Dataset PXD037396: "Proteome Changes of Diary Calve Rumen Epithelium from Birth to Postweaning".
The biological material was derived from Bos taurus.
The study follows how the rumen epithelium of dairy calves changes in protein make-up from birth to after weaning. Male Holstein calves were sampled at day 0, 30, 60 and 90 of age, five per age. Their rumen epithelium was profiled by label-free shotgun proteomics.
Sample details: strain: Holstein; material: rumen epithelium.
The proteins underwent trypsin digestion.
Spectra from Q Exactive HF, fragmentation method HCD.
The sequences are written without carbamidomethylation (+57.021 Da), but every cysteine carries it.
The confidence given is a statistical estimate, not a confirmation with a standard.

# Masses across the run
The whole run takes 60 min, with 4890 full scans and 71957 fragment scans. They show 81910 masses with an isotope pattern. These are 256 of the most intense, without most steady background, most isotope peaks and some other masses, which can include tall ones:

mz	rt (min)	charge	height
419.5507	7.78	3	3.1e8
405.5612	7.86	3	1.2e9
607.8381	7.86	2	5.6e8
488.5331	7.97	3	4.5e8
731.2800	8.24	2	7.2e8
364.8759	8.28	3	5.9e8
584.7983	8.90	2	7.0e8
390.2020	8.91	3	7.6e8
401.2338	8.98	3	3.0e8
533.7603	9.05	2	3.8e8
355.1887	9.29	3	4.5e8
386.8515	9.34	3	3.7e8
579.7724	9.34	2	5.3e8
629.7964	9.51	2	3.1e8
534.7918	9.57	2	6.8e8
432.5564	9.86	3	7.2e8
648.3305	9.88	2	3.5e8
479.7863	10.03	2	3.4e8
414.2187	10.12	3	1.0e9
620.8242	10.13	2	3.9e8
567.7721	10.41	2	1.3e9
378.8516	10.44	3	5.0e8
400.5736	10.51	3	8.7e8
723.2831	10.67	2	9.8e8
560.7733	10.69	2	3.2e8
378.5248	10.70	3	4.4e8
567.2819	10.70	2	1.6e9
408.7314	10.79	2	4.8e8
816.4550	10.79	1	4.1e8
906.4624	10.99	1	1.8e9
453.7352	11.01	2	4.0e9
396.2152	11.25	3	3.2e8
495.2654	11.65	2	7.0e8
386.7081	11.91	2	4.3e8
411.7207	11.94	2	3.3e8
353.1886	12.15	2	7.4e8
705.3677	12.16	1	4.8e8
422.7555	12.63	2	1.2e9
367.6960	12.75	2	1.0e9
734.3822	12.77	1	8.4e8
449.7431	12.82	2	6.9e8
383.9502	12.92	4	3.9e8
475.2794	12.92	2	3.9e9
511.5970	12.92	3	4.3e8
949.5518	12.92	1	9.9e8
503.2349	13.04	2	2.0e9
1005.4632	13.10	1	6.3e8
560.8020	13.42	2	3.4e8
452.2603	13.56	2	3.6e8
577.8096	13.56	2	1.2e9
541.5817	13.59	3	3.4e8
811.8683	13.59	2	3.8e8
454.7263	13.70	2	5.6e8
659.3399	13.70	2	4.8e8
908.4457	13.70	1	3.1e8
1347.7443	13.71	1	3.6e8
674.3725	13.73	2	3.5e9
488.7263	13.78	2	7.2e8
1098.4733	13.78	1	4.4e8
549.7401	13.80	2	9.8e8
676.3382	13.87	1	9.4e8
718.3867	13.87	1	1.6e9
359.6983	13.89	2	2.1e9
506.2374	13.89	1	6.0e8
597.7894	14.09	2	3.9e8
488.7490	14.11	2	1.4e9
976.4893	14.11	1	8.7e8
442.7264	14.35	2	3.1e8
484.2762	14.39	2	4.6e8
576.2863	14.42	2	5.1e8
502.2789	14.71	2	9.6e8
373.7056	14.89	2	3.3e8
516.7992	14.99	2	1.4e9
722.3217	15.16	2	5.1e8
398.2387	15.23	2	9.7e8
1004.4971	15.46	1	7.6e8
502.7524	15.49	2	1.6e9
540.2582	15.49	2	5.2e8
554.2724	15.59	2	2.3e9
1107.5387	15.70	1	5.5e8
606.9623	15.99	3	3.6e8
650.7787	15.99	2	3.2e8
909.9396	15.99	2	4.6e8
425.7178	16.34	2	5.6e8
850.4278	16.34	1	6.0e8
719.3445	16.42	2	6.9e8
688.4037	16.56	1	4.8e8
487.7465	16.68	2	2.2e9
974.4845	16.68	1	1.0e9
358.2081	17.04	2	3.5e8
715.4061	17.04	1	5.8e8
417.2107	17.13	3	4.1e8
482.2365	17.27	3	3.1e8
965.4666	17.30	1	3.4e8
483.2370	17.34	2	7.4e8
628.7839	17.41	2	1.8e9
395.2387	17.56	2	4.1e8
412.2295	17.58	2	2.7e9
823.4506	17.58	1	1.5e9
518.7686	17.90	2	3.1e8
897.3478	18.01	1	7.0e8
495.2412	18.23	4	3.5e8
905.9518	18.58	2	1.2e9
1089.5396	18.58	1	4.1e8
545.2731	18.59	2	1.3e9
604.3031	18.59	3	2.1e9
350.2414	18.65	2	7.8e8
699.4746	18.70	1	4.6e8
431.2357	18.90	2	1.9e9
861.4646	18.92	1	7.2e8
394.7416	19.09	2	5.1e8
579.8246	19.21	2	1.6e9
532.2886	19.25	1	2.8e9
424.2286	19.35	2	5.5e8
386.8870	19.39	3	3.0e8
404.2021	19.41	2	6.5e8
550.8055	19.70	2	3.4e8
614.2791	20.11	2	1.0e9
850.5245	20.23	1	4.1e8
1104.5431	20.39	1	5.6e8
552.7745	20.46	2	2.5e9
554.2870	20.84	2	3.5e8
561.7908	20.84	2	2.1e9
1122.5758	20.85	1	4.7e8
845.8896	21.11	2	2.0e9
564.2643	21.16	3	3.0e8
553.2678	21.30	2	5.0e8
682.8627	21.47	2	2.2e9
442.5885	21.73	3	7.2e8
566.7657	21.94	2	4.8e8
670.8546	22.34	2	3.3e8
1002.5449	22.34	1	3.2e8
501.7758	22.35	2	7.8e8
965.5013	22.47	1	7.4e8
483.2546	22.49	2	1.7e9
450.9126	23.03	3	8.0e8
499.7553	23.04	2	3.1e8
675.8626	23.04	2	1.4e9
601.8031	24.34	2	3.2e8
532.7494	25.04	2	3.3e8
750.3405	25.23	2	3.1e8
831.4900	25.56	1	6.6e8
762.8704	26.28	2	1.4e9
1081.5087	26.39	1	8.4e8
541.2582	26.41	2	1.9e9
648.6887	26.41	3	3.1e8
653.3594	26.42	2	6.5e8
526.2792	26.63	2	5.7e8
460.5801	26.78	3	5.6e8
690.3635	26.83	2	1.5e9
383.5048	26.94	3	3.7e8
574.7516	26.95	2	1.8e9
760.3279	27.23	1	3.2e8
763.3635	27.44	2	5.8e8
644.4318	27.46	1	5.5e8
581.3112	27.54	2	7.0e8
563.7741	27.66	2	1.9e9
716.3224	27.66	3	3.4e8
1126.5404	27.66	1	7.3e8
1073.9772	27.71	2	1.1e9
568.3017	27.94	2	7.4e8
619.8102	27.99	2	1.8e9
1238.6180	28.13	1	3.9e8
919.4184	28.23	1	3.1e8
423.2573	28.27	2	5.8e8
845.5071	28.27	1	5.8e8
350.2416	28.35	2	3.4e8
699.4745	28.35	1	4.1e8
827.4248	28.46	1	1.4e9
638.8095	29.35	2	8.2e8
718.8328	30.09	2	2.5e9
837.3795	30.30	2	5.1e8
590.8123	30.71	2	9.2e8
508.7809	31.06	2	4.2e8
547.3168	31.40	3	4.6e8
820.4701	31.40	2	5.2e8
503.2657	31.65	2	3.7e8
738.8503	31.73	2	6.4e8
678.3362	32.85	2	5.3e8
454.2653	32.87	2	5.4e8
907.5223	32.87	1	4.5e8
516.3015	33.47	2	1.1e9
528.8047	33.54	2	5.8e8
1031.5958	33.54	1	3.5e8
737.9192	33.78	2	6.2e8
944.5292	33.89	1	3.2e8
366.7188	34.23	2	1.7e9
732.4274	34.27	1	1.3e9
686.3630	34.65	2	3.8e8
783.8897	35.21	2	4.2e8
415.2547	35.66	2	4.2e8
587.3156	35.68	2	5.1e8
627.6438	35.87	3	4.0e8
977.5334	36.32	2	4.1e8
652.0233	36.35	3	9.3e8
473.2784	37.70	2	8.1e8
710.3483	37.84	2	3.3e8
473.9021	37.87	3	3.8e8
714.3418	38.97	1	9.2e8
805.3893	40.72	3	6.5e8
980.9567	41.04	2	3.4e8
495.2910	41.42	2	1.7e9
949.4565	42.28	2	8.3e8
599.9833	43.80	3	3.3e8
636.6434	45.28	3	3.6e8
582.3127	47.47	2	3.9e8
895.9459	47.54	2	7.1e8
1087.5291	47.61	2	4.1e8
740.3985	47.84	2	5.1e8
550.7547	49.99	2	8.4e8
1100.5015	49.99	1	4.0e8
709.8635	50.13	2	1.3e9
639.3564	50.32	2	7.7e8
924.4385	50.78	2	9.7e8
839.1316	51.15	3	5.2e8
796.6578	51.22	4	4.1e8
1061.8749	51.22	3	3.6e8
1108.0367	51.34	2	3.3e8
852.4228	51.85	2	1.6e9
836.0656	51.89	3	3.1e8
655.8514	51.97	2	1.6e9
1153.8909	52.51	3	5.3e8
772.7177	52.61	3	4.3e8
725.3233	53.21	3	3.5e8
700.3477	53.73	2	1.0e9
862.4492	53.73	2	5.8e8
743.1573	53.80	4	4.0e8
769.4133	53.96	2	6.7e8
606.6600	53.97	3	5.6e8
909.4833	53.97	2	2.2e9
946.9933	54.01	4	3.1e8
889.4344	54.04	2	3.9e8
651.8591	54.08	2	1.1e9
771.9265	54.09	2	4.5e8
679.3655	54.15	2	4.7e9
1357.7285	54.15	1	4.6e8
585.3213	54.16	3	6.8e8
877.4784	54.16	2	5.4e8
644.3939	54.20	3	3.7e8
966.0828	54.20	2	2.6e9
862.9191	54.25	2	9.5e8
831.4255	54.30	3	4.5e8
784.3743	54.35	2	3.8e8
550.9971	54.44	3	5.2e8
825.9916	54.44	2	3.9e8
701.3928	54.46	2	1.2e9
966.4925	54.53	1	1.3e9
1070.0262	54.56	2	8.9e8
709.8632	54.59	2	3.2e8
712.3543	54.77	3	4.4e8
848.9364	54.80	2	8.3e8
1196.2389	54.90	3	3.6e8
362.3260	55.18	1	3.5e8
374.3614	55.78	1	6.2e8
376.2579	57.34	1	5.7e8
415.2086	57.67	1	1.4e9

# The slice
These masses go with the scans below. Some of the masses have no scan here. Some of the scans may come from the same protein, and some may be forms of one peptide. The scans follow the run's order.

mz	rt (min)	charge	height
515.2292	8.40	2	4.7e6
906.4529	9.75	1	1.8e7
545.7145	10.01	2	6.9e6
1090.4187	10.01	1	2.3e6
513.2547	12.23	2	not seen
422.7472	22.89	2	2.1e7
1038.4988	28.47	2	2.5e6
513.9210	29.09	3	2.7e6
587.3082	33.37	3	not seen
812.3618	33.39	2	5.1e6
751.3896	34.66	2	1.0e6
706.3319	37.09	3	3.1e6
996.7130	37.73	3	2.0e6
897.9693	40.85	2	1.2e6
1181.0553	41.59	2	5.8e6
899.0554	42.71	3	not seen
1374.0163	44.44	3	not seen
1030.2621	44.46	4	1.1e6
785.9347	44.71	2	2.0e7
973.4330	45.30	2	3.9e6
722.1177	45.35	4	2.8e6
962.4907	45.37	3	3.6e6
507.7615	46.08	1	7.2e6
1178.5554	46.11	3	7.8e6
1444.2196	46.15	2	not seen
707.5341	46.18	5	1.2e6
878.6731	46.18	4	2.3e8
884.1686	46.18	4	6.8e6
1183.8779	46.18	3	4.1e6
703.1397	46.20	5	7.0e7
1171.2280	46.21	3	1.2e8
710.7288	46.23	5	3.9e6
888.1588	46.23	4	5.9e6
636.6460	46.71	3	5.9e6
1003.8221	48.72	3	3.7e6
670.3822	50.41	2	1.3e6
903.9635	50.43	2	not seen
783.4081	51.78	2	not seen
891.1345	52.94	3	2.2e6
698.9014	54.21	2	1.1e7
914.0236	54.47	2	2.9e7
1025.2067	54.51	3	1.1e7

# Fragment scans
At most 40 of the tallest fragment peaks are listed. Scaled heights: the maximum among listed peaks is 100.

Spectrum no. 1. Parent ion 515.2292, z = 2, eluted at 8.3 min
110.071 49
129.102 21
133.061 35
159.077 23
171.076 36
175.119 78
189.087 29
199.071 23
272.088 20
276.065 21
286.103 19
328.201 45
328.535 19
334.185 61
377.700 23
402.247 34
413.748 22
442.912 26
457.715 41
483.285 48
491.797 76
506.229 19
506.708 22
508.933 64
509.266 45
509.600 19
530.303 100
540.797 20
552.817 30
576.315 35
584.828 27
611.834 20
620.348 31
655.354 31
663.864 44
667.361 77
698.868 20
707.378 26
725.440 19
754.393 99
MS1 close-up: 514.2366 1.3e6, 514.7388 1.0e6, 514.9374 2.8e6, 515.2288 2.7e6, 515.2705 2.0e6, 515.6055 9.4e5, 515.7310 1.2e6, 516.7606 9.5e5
Top candidate: HSDCAGVGAR
Estimated probability: 90%
Source protein: Multiple epidermal growth factor-like domains protein 8 (MEGF8, E1BPS6)
Fragment matches: y1 175.119, y4 402.247, y6 530.303, b5++ 286.103, precursor-H2O++ 506.229, precursor-NH3++ 506.708, imm. H 110.071

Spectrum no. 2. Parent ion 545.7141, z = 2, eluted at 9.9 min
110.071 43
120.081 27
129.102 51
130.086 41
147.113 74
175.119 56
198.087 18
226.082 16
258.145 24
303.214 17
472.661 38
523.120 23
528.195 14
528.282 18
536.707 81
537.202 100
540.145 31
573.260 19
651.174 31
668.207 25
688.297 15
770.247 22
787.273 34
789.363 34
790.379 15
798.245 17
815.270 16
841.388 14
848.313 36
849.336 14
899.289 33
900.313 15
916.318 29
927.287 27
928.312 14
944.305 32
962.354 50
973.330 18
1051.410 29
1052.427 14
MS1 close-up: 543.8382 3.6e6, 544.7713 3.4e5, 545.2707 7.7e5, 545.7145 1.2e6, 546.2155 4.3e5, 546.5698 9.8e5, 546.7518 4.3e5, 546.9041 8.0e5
Top candidate: QNCDQFEK plus a sodium ion in place of a proton (+21.982 Da), site not determined
Estimated probability: 90%
Source protein: Albumin (ALB, P02769)
Fragment matches: y1 147.113, y5 688.297, y6 848.313, y7 962.354, b4 540.145, b5 668.207, b6 815.270, b7 944.305, y1-H2O 129.102, y1-NH3 130.086, y2-H2O 258.145, b2-NH3 226.082, b4-NH3 523.120, b5-NH3 651.174, b6-NH3 798.245, b7-NH3 927.287, a6 787.273, a7 916.318, precursor-H2O++ 536.707, precursor-NH3++ 537.202, imm. F 120.081

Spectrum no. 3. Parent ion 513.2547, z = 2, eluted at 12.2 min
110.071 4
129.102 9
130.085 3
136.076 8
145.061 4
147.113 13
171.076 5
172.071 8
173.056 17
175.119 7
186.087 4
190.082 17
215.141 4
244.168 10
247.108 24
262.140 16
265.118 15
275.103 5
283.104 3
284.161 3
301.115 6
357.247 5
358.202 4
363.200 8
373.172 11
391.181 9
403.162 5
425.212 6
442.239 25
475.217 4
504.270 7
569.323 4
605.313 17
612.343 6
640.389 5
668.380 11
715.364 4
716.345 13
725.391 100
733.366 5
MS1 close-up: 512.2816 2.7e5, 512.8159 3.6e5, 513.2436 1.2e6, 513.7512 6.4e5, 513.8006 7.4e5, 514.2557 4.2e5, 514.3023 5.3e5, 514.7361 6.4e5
Top candidate: DGQP(ox)GLP(ox)GPR
Estimated probability: 70%
Source protein: Collagen alpha-1(IV) chain (COL4A1, Q7SIB2), if the peptide is right
Fragment matches: y1 175.119, y4 442.239, y6 612.343, y7 725.391, y7++ 363.200, b2 173.056, b3 301.115, y4-NH3 425.212, b3-H2O 283.104, a2 145.061, internal P(ox)G 171.076, internal GQ 186.087, internal P(ox)GL 284.161

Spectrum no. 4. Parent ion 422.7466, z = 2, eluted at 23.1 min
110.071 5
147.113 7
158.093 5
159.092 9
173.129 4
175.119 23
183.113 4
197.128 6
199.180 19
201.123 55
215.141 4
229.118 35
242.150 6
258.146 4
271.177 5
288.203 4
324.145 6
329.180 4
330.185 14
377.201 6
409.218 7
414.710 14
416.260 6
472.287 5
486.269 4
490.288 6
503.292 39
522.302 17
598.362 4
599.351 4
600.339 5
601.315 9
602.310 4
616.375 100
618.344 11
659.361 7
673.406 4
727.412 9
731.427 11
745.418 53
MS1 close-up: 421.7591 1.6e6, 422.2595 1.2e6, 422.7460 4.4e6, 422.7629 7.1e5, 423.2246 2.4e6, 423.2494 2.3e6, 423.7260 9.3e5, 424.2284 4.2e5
Top candidate: VELSQLR
Estimated probability: 99%
Source protein: Large ribosomal subunit protein uL29 (RPL35, Q3MHM7)
Fragment matches: y1 175.119, y2 288.203, y3 416.260, y4 503.292, y5 616.375, y6 745.418, b2 229.118, y1-NH3 158.093, y2-NH3 271.177, y4-NH3 486.269, y5-H2O 598.362, y5-NH3 599.351, y6-H2O 727.412, a2 201.123, internal QL 242.150, internal LSQ 329.180

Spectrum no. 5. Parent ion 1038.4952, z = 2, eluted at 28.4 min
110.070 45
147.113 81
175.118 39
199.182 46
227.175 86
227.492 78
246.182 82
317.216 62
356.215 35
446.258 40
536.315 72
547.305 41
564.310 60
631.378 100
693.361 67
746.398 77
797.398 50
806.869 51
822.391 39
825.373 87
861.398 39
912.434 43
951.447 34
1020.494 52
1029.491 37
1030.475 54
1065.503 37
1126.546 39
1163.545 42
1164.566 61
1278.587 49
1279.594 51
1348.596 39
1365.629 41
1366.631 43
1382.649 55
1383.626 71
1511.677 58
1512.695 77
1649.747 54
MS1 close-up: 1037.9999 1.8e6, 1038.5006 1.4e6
Top candidate: LLEAHEEQ(deam)NVDSYTEAVK
Estimated probability: 80%
Other contenders: LLEAHEEQN(deam)VDSYTEAVK - 15%
Positional isomers that this scan does not fully resolve.
Source protein: Alpha-soluble NSF attachment protein (NAPA, P81125)
Fragment matches, taking the likeliest candidate: y1 147.113, y2 246.182, y3 317.216, y4 446.258, y5 547.305, y7 797.398, y8 912.434, y12 1383.626, y13 1512.695, y14 1649.747, y14++ 825.373, b2 227.175, b3 356.215, b5 564.310, b6 693.361, b7 822.391, b8 951.447, b9 1065.503, b10 1164.566, b11 1279.594, b12 1366.631, y12-H2O 1365.629, b12-H2O 1348.596, b13-H2O 1511.677, b14-H2O++ 806.869, a2 199.182, precursor-H2O++ 1029.491, imm. H 110.070

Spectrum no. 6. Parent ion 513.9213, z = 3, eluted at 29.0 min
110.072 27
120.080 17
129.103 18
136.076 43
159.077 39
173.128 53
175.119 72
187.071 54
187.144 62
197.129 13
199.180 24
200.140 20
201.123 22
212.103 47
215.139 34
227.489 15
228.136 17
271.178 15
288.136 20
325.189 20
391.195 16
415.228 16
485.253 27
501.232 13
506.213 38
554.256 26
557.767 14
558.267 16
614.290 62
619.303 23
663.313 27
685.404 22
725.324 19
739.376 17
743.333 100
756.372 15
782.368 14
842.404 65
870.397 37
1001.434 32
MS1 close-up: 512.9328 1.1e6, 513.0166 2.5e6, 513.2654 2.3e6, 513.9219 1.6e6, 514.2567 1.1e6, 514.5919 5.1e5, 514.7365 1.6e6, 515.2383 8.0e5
Top candidate: ITPNLMNHLCGNR
Estimated probability: 99%
Source protein: Extracellular matrix protein 1 (ECM1, A0ABI0P3X9)
Fragment matches: y1 175.119, y4 506.213, y5 619.303, y7 870.397, y8 1001.434, y9++ 557.767, y11++ 663.313, b2 215.139, b2-H2O 197.129, a2 187.144, internal PNL 325.189, imm. H 110.072, y9++ isotope 558.267

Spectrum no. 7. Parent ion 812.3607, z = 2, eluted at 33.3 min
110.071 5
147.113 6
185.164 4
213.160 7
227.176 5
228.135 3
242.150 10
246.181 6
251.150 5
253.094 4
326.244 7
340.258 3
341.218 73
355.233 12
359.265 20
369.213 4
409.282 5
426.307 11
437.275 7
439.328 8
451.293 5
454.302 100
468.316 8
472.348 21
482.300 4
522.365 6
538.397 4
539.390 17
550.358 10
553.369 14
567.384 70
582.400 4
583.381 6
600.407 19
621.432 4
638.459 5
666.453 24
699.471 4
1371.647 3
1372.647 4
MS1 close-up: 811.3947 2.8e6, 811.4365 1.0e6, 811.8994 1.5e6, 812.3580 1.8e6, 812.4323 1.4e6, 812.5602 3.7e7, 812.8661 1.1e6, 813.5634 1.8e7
Top candidate: HDAATCFVDAGNAFK
Estimated probability: 60%
Source protein: Alpha-soluble NSF attachment protein (NAPA, P81125), if the peptide is right
Fragment matches: y1 147.113, y13 1371.647, b2 253.094, imm. H 110.071, y13 isotope 1372.647

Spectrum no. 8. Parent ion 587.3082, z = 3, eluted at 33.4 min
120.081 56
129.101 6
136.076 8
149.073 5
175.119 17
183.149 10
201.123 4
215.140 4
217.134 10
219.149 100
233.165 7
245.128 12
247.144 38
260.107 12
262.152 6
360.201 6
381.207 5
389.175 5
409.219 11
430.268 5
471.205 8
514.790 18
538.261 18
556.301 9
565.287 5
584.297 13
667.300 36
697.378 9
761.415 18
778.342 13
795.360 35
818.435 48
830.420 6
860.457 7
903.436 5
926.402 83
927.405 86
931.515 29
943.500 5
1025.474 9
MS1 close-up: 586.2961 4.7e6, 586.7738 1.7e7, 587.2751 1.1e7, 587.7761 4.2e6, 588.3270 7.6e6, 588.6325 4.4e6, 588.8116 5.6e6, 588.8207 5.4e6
Top candidate: not identified
Several fragments fit a peptide of similar m/z: FVMQEEFSR [z=2] - y1 175.119, b2 247.144, y2 262.152, y3 409.219, y4 538.261, y5 667.300, y6 795.360, y7 926.402, y8 1025.474

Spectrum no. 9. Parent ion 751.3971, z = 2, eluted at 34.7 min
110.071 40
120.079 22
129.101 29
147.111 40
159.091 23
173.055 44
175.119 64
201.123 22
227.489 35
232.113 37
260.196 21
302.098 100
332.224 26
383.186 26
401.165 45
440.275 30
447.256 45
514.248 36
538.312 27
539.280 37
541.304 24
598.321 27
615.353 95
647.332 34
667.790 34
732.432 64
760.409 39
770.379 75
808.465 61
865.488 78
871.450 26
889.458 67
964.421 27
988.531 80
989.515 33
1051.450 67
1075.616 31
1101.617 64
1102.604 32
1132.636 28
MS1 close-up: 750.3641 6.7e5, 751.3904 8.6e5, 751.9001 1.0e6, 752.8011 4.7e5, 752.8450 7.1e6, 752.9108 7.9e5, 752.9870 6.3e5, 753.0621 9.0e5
Top candidate: GDEVLVELAEN(deam)GKK
Estimated probability: 90%
Source protein: Myosin-10 (MYH10, Q27991)
Fragment matches: y1 147.111, y3 332.224, y4 447.256, y6 647.332, y7 760.409, y8 889.458, y9 988.531, y10 1101.617, b2 173.055, b3 302.098, b4 401.165, b5 514.248, y1-H2O 129.101, y8-H2O 871.450

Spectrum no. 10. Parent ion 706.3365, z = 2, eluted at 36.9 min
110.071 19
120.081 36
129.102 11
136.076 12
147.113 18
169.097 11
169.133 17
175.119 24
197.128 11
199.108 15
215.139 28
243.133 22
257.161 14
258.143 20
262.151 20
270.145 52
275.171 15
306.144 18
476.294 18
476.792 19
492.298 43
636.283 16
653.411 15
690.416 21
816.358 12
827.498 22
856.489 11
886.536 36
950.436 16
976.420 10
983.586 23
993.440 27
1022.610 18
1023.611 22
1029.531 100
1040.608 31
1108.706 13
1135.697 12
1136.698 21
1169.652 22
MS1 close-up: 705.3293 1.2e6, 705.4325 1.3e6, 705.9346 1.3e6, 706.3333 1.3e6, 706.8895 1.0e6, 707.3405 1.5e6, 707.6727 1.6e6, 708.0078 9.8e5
Top candidate: SAFIDELCGSR(cit)R
Estimated probability: 35%
Source protein: Extracellular matrix protein 1 (ECM1, A0ABI0P3X9), if the peptide is right
Fragment matches: y1 175.119, y5 636.283, b3 306.144, b9 993.440, y8-NH3 976.420, imm. F 120.081

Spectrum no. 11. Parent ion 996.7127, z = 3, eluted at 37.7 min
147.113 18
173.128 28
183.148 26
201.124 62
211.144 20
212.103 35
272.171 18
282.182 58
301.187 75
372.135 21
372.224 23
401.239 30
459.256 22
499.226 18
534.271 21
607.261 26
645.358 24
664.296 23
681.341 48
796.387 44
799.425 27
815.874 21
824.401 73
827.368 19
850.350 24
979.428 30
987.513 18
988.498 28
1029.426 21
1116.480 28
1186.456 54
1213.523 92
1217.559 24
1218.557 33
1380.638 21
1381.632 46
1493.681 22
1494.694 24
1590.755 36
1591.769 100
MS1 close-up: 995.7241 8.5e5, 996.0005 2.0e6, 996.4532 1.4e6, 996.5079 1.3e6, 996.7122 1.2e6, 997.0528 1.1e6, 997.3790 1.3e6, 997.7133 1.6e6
Top candidate: SSPNCAPECNCPESYPSAMYCDELK, carrying a sodium ion in place of a proton (+21.982 Da) at an undetermined site
Estimated probability: 40%
Source protein: Lumican (LUM, Q05443), if the peptide is right
Fragment matches: y1 147.113, y5 664.296, y6 827.368, y8 1029.426, y9 1116.480, y10 1213.523, y10++ 607.261, y19++ 1186.456, internal PNC 372.135

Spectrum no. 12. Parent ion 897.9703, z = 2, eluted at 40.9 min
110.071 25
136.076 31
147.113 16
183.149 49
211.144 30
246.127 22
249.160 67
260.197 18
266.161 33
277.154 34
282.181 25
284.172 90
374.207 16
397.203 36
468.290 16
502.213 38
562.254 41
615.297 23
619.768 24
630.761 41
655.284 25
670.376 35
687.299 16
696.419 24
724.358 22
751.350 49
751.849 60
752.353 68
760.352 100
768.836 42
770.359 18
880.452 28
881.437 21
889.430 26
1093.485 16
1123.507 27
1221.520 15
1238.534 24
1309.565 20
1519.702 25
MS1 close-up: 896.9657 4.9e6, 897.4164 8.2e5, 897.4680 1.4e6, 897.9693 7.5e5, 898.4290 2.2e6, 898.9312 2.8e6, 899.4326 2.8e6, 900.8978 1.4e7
Top candidate: KPTFM(ox)DEEVQSILIK as its M+1 isotope
Estimated probability: 30%
Other contenders: KPTFM(ox)DEEVQ(deam)SILIK - 10%
Either deamidation, or the instrument picked a heavier isotope.
Source protein: Small ribosomal subunit protein mS22 (MRPS22, P82649), if the peptide is right
Fragment matches, taking the likeliest candidate: y1 147.113, y2 260.197, b9 1093.485

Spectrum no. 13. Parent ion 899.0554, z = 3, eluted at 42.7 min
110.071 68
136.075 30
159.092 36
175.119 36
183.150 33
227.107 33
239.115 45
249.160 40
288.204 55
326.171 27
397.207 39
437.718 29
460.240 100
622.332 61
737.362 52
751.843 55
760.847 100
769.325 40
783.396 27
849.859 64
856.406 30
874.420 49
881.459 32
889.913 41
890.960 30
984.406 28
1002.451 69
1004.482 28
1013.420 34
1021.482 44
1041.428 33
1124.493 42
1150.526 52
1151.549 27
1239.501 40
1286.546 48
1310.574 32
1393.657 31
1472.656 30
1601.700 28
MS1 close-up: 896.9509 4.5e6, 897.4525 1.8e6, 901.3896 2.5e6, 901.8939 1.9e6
Top candidate: HTCEQGDGVGPYGWEFHDGVSFGR as its M+1 isotope
Estimated probability: 90%
Source protein: Mannosyl-oligosaccharide glucosidase (MOGS, A0A3Q1M9D9)
Fragment matches: y1 175.119, y6 622.332, y7 737.362, y8 874.420, y8++ 437.718, y9 1021.482, y10 1150.526, b2 239.115, y8-H2O 856.406, imm. H 110.071, imm. Y 136.075, imm. W 159.092

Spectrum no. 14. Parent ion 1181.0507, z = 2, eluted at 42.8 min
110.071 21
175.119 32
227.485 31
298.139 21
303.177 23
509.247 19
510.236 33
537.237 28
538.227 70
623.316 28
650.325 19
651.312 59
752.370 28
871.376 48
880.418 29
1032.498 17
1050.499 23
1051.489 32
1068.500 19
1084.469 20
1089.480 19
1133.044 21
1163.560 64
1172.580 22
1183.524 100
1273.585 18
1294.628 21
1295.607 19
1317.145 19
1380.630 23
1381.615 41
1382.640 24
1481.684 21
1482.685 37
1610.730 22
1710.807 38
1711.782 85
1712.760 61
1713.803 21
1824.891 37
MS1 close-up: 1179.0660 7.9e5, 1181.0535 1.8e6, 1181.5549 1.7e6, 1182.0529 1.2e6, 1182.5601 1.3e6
Top candidate: LDGN(deam)HITQTSLPPDMYECLR
Estimated probability: 80%
Source protein: Lumican (LUM, Q05443), if the peptide is right
Fragment matches: y1 175.119, y6 871.376, y11 1380.630, y12 1481.684, y14 1710.807, b5 538.227, b6 651.312, b8 880.418, b10 1068.500, b10-H2O 1050.499, b11-H2O 1163.560, a5 510.236, a6 623.316, imm. H 110.071, y12 isotope 1482.685

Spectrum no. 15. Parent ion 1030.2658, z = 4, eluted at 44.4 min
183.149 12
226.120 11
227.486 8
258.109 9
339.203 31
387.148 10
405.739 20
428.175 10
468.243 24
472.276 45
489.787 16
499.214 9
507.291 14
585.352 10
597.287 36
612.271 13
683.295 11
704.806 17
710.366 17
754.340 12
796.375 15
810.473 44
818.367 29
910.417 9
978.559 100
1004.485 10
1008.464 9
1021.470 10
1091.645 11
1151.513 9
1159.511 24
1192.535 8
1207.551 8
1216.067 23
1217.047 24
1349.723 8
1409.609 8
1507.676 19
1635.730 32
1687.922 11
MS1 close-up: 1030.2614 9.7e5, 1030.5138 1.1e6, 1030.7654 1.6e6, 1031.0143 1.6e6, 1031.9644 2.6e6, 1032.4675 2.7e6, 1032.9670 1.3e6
Top candidate: TSQHSLHSEGQSEVQPSPSQDAIPLQEELPAPQLPVEK
Estimated probability: 90%
Source protein: Extracellular matrix protein 1 (ECM1, A0ABI0P3X9)
Fragment matches: y4 472.276, y5 585.352, y7 810.473, y7++ 405.739, y9 978.559, y9++ 489.787, y10 1091.645, y12 1349.723, y15 1687.922, b11 1192.535, b13++ 704.806, b14 1507.676, b14++ 754.340, b15 1635.730, b15++ 818.367, b17++ 910.417, b22++ 1159.511, b23++ 1216.067, b23-NH3++ 1207.551, internal QP 226.120, internal QE 258.109, internal PLQ 339.203, internal QEE 387.148, internal PSQD 428.175, internal PLQE 468.243, internal PSQDA 499.214, internal PAPQL 507.291, internal PLQEE 597.287, internal PLQEEL 710.366

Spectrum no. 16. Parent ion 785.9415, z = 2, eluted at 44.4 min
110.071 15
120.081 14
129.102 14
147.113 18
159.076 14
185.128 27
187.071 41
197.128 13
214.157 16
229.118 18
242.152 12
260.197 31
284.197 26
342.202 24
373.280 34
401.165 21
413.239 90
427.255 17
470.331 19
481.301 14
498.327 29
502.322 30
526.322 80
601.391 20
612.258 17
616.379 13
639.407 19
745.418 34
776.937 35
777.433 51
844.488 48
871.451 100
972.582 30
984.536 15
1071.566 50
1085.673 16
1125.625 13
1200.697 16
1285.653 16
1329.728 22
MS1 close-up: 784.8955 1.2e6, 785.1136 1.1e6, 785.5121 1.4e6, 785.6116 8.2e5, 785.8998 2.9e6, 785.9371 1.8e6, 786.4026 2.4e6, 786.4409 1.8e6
Top candidate: QLEDLKVELSQLR
Estimated probability: 99%
Source protein: Large ribosomal subunit protein uL29 (RPL35, Q3MHM7)
Fragment matches: y5 616.379, y6 745.418, y7 844.488, y8 972.582, y9 1085.673, y10 1200.697, y11 1329.728, b2 242.152, a2 214.157, precursor-H2O++ 776.937, precursor-NH3++ 777.433, internal VEL 342.202
Probable co-eluting peptide: GEVDVSLPNVEGDLK [z=2] - y1 147.113, b2 187.071, y2 260.197, b4 401.165, y8 871.451, y9 984.536, y10 1071.566

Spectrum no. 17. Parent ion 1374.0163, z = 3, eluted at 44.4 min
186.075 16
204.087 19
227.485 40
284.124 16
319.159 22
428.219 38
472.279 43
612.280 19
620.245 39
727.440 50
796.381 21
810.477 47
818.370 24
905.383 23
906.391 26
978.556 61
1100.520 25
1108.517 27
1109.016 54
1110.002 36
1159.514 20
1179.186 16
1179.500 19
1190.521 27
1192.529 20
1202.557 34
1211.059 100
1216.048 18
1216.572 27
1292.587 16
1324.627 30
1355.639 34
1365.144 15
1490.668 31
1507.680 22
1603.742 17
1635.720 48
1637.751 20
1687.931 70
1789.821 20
Top candidate: TSQHSLHSEGQSEVQPSPSQDAIPLQEELPAPQLPVEK as its M+2 isotope
Estimated probability: 60%
Source protein: Extracellular matrix protein 1 (ECM1, A0ABI0P3X9), if the peptide is right
Fragment matches: y4 472.279, y7 810.477, y9 978.556, y15 1687.931, b11 1192.529, b14 1507.680, b15 1635.720, b15++ 818.370, b22++ 1159.514, b23++ 1216.048, b14-NH3 1490.668

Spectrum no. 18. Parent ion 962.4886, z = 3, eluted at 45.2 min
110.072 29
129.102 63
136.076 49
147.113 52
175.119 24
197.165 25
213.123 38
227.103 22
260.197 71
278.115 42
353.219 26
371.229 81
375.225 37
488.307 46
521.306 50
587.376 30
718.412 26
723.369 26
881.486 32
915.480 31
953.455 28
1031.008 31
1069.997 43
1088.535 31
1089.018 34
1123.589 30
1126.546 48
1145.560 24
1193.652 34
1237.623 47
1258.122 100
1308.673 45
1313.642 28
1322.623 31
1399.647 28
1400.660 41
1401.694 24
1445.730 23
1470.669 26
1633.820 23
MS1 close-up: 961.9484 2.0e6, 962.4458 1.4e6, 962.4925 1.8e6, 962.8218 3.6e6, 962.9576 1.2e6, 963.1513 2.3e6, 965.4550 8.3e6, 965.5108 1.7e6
Top candidate: KIEPELDGSSPVTSHDSSTNGLINFIK
Estimated probability: 99%
Source protein: Glucose-6-phosphate isomerase (GPI, Q3ZBD7)
Fragment matches: y1 147.113, y2 260.197, y4 521.306, y11 1193.652, y12 1308.673, y13 1445.730, y13++ 723.369, y15 1633.820, y17++ 915.480, y20++ 1031.008, y21++ 1088.535, y24++ 1258.122, y25++ 1322.623, b3 371.229, b21++ 1069.997, b22++ 1126.546, b25++ 1313.642, y1-H2O 129.102, b3-H2O 353.219, internal EP 227.103, imm. H 110.072
Probable co-eluting peptide: YNSGTYNNQYMVLDLK [z=2] - b2 278.115, y3 375.225, y4 488.307, y5 587.376, y7 881.486, y9 1123.589, y10 1237.623

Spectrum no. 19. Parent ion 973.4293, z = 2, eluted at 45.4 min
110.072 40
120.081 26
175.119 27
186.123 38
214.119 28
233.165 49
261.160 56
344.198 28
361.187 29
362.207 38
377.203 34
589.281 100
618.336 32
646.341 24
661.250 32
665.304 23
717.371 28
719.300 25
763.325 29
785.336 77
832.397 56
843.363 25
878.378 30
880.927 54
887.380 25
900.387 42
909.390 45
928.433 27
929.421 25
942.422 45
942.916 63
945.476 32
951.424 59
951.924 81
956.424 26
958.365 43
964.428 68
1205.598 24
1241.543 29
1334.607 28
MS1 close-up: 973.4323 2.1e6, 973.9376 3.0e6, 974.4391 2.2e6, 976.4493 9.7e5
Top candidate: no peptide assigned

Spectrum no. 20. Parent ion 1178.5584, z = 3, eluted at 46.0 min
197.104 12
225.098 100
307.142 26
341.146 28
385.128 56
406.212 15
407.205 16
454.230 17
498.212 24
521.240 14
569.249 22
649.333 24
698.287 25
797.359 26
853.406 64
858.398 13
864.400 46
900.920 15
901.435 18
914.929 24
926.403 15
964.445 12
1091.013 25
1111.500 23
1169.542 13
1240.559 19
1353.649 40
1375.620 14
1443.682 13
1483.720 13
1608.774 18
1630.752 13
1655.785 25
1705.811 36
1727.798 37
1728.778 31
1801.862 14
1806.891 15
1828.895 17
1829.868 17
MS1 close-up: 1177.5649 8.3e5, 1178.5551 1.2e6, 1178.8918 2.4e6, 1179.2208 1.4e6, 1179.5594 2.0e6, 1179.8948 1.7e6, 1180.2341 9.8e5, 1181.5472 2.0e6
Top candidate: SHCIAEVEKDAIPENLPPLTADFAEDKDVCK with a sodium ion in place of a proton (+21.982 Da); the site is not settled
Estimated probability: 90%
Source protein: Albumin (ALB, P02769)
Fragment matches: y2 307.142, y3 406.212, y4 521.240, y5 649.333, y8 964.445, y9 1111.500, y14 1608.774, y15 1705.811, y15++ 853.406, y19++ 1091.013, b2 225.098, b3 385.128, b4 498.212, b5 569.249, b6 698.287, b7 797.359, b8 926.403, b10 1169.542, b11 1240.559, b12 1353.649, b15++ 858.398, b16++ 914.929, y16-NH3 1801.862, y16-NH3++ 901.435, a2 197.104

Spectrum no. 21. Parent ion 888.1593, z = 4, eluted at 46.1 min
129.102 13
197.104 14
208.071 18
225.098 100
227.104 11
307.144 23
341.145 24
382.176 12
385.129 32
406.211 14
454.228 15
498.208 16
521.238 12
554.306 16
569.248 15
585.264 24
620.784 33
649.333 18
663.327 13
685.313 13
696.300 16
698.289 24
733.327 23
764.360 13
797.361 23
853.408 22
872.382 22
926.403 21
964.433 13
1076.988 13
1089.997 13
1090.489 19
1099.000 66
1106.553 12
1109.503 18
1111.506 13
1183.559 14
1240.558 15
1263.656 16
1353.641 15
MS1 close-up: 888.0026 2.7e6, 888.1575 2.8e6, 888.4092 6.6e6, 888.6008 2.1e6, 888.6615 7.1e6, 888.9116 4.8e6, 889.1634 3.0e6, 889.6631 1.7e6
Relative to scan 20, this peptide measures about 15.95 Da heavier. Shared peaks include scan 20's b12, y2, y3, y4, y5, y8, y9 and y15++. Shifted by that mass, divided by the ion's charge: that scan's y19++ to 1099.000.
Top candidate: SHCIAEVEKDAIPENLPPLTADFAEDKDVCK, carrying a calcium ion in place of two protons (+37.947 Da) at an undetermined site
Estimated probability: 90%
Source protein: Albumin (ALB, P02769)
Fragment matches: y2 307.144, y3 406.211, y4 521.238, y5 649.333, y6 764.360, y8 964.433, y9 1111.506, y15++ 853.408, y19++ 1099.000, b2 225.098, b3 385.129, b4 498.208, b5 569.248, b6 698.289, b7 797.361, b8 926.403, b10++ 585.264, b11 1240.558, b11++ 620.784, b12 1353.641, y1-H2O 129.102, y19-H2O++ 1089.997, y19-NH3++ 1090.489, a2 197.104

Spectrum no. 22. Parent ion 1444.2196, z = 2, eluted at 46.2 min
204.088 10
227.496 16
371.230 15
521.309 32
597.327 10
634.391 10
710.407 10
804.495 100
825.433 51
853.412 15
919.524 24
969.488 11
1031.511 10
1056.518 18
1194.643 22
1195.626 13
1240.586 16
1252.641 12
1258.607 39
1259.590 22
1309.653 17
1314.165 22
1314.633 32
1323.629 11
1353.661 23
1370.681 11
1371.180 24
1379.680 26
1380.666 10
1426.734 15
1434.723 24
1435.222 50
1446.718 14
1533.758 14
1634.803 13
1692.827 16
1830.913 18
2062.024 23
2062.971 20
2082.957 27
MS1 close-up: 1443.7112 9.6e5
Top candidate: KIEPELDGSSPVTSHDSSTN(deam)GLINFIK as its M+1 isotope
Estimated probability: 90%
Source protein: Glucose-6-phosphate isomerase (GPI, Q3ZBD7)
Fragment matches: y4 521.309, y5 634.391, y7 804.495, y8 919.524, y11 1194.643, y12 1309.653, y13 1446.718, y14 1533.758, y15 1634.803, y17 1830.913, y20 2062.024, y20++ 1031.511, y24++ 1258.607, y26++ 1379.680, b3 371.230, b5 597.327, b6 710.407, b7 825.433, b9 969.488, b10 1056.518, b12 1252.641, b16 1692.827, b20 2082.957, b24++ 1240.586, b26++ 1370.681, y25-NH3++ 1314.633, y26-NH3++ 1371.180, precursor-H2O++ 1434.723, precursor-NH3++ 1435.222

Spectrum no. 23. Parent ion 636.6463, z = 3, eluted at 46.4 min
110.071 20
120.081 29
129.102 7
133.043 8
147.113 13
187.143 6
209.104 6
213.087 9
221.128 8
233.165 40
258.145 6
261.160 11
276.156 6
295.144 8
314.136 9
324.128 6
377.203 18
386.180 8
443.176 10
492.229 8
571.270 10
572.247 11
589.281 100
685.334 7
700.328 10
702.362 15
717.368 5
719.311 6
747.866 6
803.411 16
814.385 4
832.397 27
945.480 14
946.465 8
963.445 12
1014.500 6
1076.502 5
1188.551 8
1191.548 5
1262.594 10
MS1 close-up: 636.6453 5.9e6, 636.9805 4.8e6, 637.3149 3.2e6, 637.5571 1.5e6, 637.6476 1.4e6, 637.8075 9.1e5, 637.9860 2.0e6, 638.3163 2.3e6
Top candidate: LFTFHADICTLPDTEK
Estimated probability: 99%
Source protein: Albumin (ALB, P02769)
Fragment matches: y1 147.113, y2 276.156, y3 377.203, y4 492.229, y5 589.281, y5++ 295.144, y6 702.362, y7 803.411, y8 963.445, y10 1191.548, y11 1262.594, y12++ 700.328, b2 261.160, b6 717.368, b7 832.397, b8 945.480, y1-H2O 129.102, y2-H2O 258.145, y5-H2O 571.270, y5-NH3 572.247, y6-NH3 685.334, b7-H2O 814.385, b10-H2O 1188.551, a2 233.165, internal HA 209.104, internal PD 213.087, internal PDT 314.136, internal HAD 324.128, internal TFH 386.180, internal PDTE 443.176, imm. H 110.071, imm. F 120.081, imm. C(cam) 133.043

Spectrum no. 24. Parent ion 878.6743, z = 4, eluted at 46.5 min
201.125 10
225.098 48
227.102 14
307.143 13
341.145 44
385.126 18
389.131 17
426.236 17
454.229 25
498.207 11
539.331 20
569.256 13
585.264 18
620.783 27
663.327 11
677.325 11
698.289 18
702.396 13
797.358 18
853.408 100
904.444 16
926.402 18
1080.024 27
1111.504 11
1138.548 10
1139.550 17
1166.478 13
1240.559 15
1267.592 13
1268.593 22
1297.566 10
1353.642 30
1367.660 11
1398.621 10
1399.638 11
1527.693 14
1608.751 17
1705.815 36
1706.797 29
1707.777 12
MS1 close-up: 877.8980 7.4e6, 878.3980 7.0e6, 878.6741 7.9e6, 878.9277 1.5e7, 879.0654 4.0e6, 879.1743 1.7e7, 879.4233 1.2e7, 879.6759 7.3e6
Relative to scan 20, this peptide measures about 21.99 Da lighter. The peaks in common include scan 20's b8, b11, b12, y2, y9, y14, y15 and y15++. Moved by the same mass, divided by the ion's charge: scan 20's y19++ to 1080.024.
Top candidate: SHCIAEVEKDAIPENLPPLTADFAEDKDVCK
Estimated probability: 99%
Source protein: Albumin (ALB, P02769)
Fragment matches: y2 307.143, y9 1111.504, y11 1297.566, y12 1398.621, y14 1608.751, y15 1705.815, y15++ 853.408, y19++ 1080.024, b2 225.098, b3 385.126, b4 498.207, b5 569.256, b6 698.289, b7 797.358, b8 926.402, b10++ 585.264, b11 1240.559, b11++ 620.783, b12 1353.642, b12++ 677.325, internal PE 227.102, internal PEN 341.145, internal IPEN 454.229

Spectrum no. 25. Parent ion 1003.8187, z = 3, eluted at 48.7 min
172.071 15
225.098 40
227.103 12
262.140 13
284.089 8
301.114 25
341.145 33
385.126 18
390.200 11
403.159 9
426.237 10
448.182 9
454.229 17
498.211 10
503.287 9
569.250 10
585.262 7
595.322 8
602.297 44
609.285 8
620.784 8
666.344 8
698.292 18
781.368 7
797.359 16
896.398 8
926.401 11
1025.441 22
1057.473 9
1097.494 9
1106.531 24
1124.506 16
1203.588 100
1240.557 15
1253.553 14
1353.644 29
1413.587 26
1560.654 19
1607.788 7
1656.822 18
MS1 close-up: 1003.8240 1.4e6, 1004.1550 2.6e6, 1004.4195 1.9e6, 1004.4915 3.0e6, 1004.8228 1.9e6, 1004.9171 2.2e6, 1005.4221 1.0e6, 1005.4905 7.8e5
Against scan 24, this peptide measures about 502.23 Da lighter. Recurring here: that scan's b5, b6, b7, b8, b10++, b11, b11++ and b12. Moved by the same mass, divided by the ion's charge: scan 24's y12 to 896.398 (y8 here), y14 to 1106.531 (y10 here), y15 to 1203.588 (y11 here), y15++ to 602.297 (y11++ here).
Top candidate: SHCIAEVEKDAIPENLPPLTADFAEDK
Estimated probability: 99%
Source protein: Albumin (ALB, P02769)
Fragment matches: y2 262.140, y5 609.285, y8 896.398, y10 1106.531, y11 1203.588, y11++ 602.297, y15 1656.822, b2 225.098, b3 385.126, b4 498.211, b5 569.250, b6 698.292, b7 797.359, b8 926.401, b10++ 585.262, b11 1240.557, b11++ 620.784, b12 1353.644, b14-H2O++ 781.368, internal PE 227.103, internal PEN 341.145, internal IPEN 454.229
Probable co-eluting peptide: GNEFFCEVDEDYIQDK [z=2] - b2 172.071, b3 301.114, y3 390.200, b4 448.182, y5 666.344, y8 1025.441, y9 1124.506, y10 1253.553, y11 1413.587, y12 1560.654

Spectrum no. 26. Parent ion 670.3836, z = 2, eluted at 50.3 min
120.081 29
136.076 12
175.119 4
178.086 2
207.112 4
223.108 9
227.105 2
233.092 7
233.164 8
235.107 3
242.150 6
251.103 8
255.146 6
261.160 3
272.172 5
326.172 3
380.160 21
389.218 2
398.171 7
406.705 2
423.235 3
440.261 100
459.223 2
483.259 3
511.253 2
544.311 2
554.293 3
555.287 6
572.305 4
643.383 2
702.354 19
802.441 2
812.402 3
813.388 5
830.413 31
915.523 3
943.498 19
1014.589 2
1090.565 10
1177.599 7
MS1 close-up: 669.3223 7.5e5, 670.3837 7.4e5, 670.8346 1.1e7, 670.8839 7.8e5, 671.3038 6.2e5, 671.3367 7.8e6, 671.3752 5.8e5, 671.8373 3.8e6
Top candidate: VPEVLQLSDALR
Estimated probability: 90%
Source protein: Cysteine--tRNA ligase, cytoplasmic (CARS1, A0AAF6DLF4)
Fragment matches: y1 175.119, y7 802.441, y8 915.523, y9 1014.589, b3 326.172

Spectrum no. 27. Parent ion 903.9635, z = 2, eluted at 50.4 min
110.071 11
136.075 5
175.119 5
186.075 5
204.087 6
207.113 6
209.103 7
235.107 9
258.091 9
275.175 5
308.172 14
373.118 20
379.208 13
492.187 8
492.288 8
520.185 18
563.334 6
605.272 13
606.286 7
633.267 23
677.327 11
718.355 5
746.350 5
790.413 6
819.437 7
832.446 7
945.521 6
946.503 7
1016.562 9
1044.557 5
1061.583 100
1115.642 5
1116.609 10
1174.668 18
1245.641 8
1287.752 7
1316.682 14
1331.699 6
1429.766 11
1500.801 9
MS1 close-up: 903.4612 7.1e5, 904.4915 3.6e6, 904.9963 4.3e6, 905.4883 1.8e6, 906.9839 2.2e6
Top candidate: PCDFLIPVQSQHPIR
Estimated probability: 90%
Source protein: Glucose-6-phosphate isomerase (GPI, Q3ZBD7)
Fragment matches: y1 175.119, y9 1061.583, y10 1174.668, y11 1287.752, b2 258.091, b3 373.118, b4 520.185, b5 633.267, b6 746.350, y9-NH3 1044.557, a4 492.187, a5 605.272, a6 718.355, imm. H 110.071

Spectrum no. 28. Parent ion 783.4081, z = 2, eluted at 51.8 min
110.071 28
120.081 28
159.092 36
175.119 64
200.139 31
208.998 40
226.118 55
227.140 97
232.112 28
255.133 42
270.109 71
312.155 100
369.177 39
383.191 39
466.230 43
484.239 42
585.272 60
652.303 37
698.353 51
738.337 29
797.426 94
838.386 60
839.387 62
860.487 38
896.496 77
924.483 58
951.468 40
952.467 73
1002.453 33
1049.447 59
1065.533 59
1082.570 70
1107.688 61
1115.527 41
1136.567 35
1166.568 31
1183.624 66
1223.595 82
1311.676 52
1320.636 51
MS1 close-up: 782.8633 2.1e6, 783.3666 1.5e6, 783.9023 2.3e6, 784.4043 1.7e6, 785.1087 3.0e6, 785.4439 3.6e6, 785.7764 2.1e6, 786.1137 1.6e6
Top candidate: (+26)-DLGATWVVLGHSER
Estimated probability: 90%
Source protein: Triosephosphate isomerase (TPI1, Q5E956)
Fragment matches: y1 175.119, y5 585.272, y6 698.353, y7 797.426, y8 896.496, y9 1082.570, y10 1183.624, y12 1311.676, b2 255.133, b3 312.155, b4 383.191, b5 484.239, b5-H2O 466.230, b6-H2O 652.303, a2 227.140, imm. H 110.071, imm. W 159.092

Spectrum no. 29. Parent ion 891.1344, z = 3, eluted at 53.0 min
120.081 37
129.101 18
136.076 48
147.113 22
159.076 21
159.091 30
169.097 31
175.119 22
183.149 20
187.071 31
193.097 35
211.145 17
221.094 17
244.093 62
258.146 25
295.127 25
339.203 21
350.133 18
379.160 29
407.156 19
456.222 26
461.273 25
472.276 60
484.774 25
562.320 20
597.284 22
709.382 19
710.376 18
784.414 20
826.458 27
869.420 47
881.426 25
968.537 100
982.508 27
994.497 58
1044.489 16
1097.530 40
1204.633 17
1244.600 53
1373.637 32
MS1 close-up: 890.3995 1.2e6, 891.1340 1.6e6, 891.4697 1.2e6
Top candidate: GGPPFPQEAIPLQEELPASQLPVEK
Estimated probability: 90%
Source protein: Extracellular matrix protein 1 (ECM1, A0ABI0P3X9)
Fragment matches: y1 147.113, y4 472.276, y9 968.537, y9++ 484.774, b5 456.222, b9 881.426, b10 994.497, b12 1204.633, y1-H2O 129.101, y2-H2O 258.146, internal PLQ 339.203, internal PLQEE 597.284, internal PLQEEL 710.376, imm. F 120.081
Probable co-eluting peptide: DAGYEFDICFTSVQK [z=2] - b2 187.071, b3 244.093, b4 407.156, y4 461.273, y5 562.320, y7 869.420, y8 982.508, y9 1097.530, y10 1244.600, y11 1373.637

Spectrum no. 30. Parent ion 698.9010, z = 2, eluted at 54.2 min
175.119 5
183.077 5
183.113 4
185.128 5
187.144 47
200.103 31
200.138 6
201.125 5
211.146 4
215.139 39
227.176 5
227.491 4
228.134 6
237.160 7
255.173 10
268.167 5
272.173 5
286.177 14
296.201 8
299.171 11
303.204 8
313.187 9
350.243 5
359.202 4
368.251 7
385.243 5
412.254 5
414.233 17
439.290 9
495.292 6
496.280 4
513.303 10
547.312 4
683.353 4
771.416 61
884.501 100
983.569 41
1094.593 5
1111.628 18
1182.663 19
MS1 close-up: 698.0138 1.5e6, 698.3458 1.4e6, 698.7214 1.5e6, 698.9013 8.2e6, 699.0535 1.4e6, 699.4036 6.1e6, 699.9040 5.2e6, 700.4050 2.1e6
Top candidate: TLAQVLAPLMSPR
Estimated probability: 99%
Source protein: Sepiapterin reductase (SPR, Q17QK8)
Fragment matches: y1 175.119, y2 272.173, y3 359.202, y7 771.416, y8 884.501, y9 983.569, y10 1111.628, y11 1182.663, b2 215.139, b3 286.177, b4 414.233, b5 513.303, y6-NH3 683.353, y10-NH3 1094.593, y10-H2O++ 547.312, b3-H2O 268.167, b5-H2O 495.292, b5-NH3 496.280, a2 187.144, internal LA 185.128, internal AQ 200.103, internal QV-CO 200.138, internal PL 211.146, internal QV 228.134, internal AQV 299.171, internal LAQ 313.187, internal LAQV 412.254

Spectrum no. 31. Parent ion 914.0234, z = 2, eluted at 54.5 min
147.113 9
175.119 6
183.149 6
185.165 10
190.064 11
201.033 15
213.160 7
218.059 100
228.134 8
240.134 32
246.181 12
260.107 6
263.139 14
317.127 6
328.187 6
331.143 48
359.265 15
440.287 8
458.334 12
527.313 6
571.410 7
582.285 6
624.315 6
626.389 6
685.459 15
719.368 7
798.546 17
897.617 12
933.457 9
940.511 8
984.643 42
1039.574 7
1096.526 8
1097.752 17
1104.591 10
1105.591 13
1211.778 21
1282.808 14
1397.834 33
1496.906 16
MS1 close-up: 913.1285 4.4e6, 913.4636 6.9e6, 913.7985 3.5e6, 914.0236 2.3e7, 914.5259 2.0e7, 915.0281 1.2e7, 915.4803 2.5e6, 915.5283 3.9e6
Top candidate: GCIVDANLSVLNLVIVK
Estimated probability: 99%
Source protein: Small ribosomal subunit protein eS6 (RPS6, Q5E995)
Fragment matches: y1 147.113, y2 246.181, y3 359.265, y4 458.334, y6 685.459, y7 798.546, y8 897.617, y9 984.643, y11 1211.778, y12 1282.808, y13 1397.834, y14 1496.906, b2 218.059, b3 331.143, a2 190.064, internal IV-CO 185.165, internal IV 213.160, internal NL 228.134, internal IVD 328.187, internal VLNL 440.287

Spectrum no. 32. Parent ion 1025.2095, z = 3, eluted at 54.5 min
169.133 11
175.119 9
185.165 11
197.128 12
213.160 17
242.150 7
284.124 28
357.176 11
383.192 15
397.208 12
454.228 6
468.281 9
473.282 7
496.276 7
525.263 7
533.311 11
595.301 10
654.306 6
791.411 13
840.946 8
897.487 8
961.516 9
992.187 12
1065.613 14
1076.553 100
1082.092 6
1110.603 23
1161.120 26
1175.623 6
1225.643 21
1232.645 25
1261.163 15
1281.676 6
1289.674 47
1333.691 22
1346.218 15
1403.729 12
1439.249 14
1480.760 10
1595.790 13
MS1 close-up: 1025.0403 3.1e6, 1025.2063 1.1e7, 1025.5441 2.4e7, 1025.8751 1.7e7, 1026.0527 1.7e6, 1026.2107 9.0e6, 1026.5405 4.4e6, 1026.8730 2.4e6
Top candidate: VPADLGAETGLQQLVGALCDLPRPEGLQR
Estimated probability: 99%
Source protein: Sepiapterin reductase (SPR, Q17QK8)
Fragment matches: y1 175.119, y4 473.282, y9 1065.613, y9++ 533.311, y14++ 791.411, y15++ 840.946, y16++ 897.487, y17++ 961.516, y19++ 1082.092, y20++ 1110.603, y21++ 1161.120, y22++ 1225.643, y23++ 1261.163, y24++ 1289.674, y25++ 1346.218, y26++ 1403.729, y27++ 1439.249, y28+++ 992.187, b2 197.128, b4 383.192, b5 496.276, a2 169.133, a5 468.281, internal LQ 242.150, internal PAD 284.124, internal ADLG 357.176, internal PADL 397.208, internal PADLG 454.228, internal PEGLQ 525.263
Probable co-eluting peptide: VILQDFTGVPAVVDFAAMR [z=2] - b2 213.160, y5 595.301, y10 1076.553, y11 1175.623, y12 1232.645, y13 1333.691, y14 1480.760, y15 1595.790

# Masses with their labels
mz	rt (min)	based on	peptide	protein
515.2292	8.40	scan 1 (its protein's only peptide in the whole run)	HSDCAGVGAR	MEGF8 (rests on one peptide)
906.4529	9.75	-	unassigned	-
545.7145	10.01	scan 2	QNCDQFEK with a sodium ion in place of a proton (+21.982 Da) (unlocalised)	ALB
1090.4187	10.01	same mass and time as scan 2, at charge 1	QNCDQFEK + a sodium ion in place of a proton (+21.982 Da) (site open)	ALB
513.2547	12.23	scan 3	DGQP(ox)GLP(ox)GPR (uncertain)	COL4A1, if the peptide is right
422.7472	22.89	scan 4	VELSQLR	RPL35
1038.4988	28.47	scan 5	LLEAHEEQ(deam)NVDSYTEAVK (site uncertain)	NAPA
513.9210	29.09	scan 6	ITPNLMNHLCGNR	ECM1
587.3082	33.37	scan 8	unassigned	-
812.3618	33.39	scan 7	HDAATCFVDAGNAFK (uncertain)	NAPA, if the peptide is right
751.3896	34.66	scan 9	GDEVLVELAEN(deam)GKK	MYH10
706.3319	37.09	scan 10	SAFIDELCGSR(cit)R (only a guess)	ECM1, if the peptide is right
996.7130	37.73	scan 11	SSPNCAPECNCPESYPSAMYCDELK with a sodium ion in place of a proton (+21.982 Da); the site is not settled (only a guess)	LUM, if the peptide is right
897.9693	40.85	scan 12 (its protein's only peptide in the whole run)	KPTFM(ox)DEEVQSILIK as its M+1 isotope (only a guess)	MRPS22, if the peptide is right (rests on one peptide)
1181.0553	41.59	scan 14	LDGN(deam)HITQTSLPPDMYECLR (uncertain)	LUM, if the peptide is right
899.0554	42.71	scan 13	HTCEQGDGVGPYGWEFHDGVSFGR as its M+1 isotope	MOGS
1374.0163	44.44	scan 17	TSQHSLHSEGQSEVQPSPSQDAIPLQEELPAPQLPVEK as its M+2 isotope (uncertain)	ECM1, if the peptide is right
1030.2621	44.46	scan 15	TSQHSLHSEGQSEVQPSPSQDAIPLQEELPAPQLPVEK	ECM1
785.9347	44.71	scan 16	QLEDLKVELSQLR	RPL35
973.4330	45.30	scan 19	unassigned	-
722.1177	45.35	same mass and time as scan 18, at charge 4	KIEPELDGSSPVTSHDSSTNGLINFIK	GPI
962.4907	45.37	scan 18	KIEPELDGSSPVTSHDSSTNGLINFIK	GPI
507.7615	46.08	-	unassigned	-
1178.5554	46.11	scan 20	SHCIAEVEKDAIPENLPPLTADFAEDKDVCK with a sodium ion in place of a proton (+21.982 Da); the site is not settled	ALB
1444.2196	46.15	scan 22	KIEPELDGSSPVTSHDSSTN(deam)GLINFIK as its M+1 isotope	GPI
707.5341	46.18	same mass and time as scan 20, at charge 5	SHCIAEVEKDAIPENLPPLTADFAEDKDVCK and a sodium ion in place of a proton (+21.982 Da), position not fixed by the fragments	ALB
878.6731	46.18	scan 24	SHCIAEVEKDAIPENLPPLTADFAEDKDVCK	ALB
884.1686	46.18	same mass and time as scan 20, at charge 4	SHCIAEVEKDAIPENLPPLTADFAEDKDVCK, carrying a sodium ion in place of a proton (+21.982 Da) at an undetermined site	ALB
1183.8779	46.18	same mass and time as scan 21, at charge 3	SHCIAEVEKDAIPENLPPLTADFAEDKDVCK with a calcium ion in place of two protons (+37.947 Da); the site is not settled	ALB
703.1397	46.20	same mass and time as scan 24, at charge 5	SHCIAEVEKDAIPENLPPLTADFAEDKDVCK	ALB
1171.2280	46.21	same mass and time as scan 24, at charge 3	SHCIAEVEKDAIPENLPPLTADFAEDKDVCK	ALB
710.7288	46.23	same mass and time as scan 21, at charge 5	SHCIAEVEKDAIPENLPPLTADFAEDKDVCK plus a calcium ion in place of two protons (+37.947 Da), site not determined	ALB
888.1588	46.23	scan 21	SHCIAEVEKDAIPENLPPLTADFAEDKDVCK with a calcium ion in place of two protons (+37.947 Da); the site is not settled	ALB
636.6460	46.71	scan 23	LFTFHADICTLPDTEK	ALB
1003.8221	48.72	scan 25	SHCIAEVEKDAIPENLPPLTADFAEDK	ALB
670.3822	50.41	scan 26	VPEVLQLSDALR	CARS1
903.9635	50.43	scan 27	PCDFLIPVQSQHPIR	GPI
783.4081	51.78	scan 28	(+26)-DLGATWVVLGHSER	TPI1
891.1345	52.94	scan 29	GGPPFPQEAIPLQEELPASQLPVEK	ECM1
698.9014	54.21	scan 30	TLAQVLAPLMSPR	SPR
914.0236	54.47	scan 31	GCIVDANLSVLNLVIVK	RPS6
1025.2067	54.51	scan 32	VPADLGAETGLQQLVGALCDLPRPEGLQR	SPR

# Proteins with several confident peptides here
- Scans 2, 20, 21, 23, 24 and 25: 4 peptides of Albumin (ALB, P02769). These scans cover residues 310-340, 413-420 and 529-544 of its 607 residues.
- Scans 4 and 16: 2 peptides of Large ribosomal subunit protein uL29 (RPL35, Q3MHM7). These scans cover residues 20-32 of its 123 residues.
- Scans 6, 15 and 29: 3 peptides of Extracellular matrix protein 1 (ECM1, A0ABI0P3X9). These scans cover residues 66-103, 105-129 and 451-463 of its 574 residues. Scans 10 and 17 may belong here too.
- Scans 18, 22 and 27: 2 peptides of Glucose-6-phosphate isomerase (GPI, Q3ZBD7). These scans cover residues 403-417 and 524-550 of its 557 residues.
- Scans 30 and 32: 2 peptides of Sepiapterin reductase (SPR, Q17QK8). These scans cover residues 28-40 and 72-100 of its 267 residues.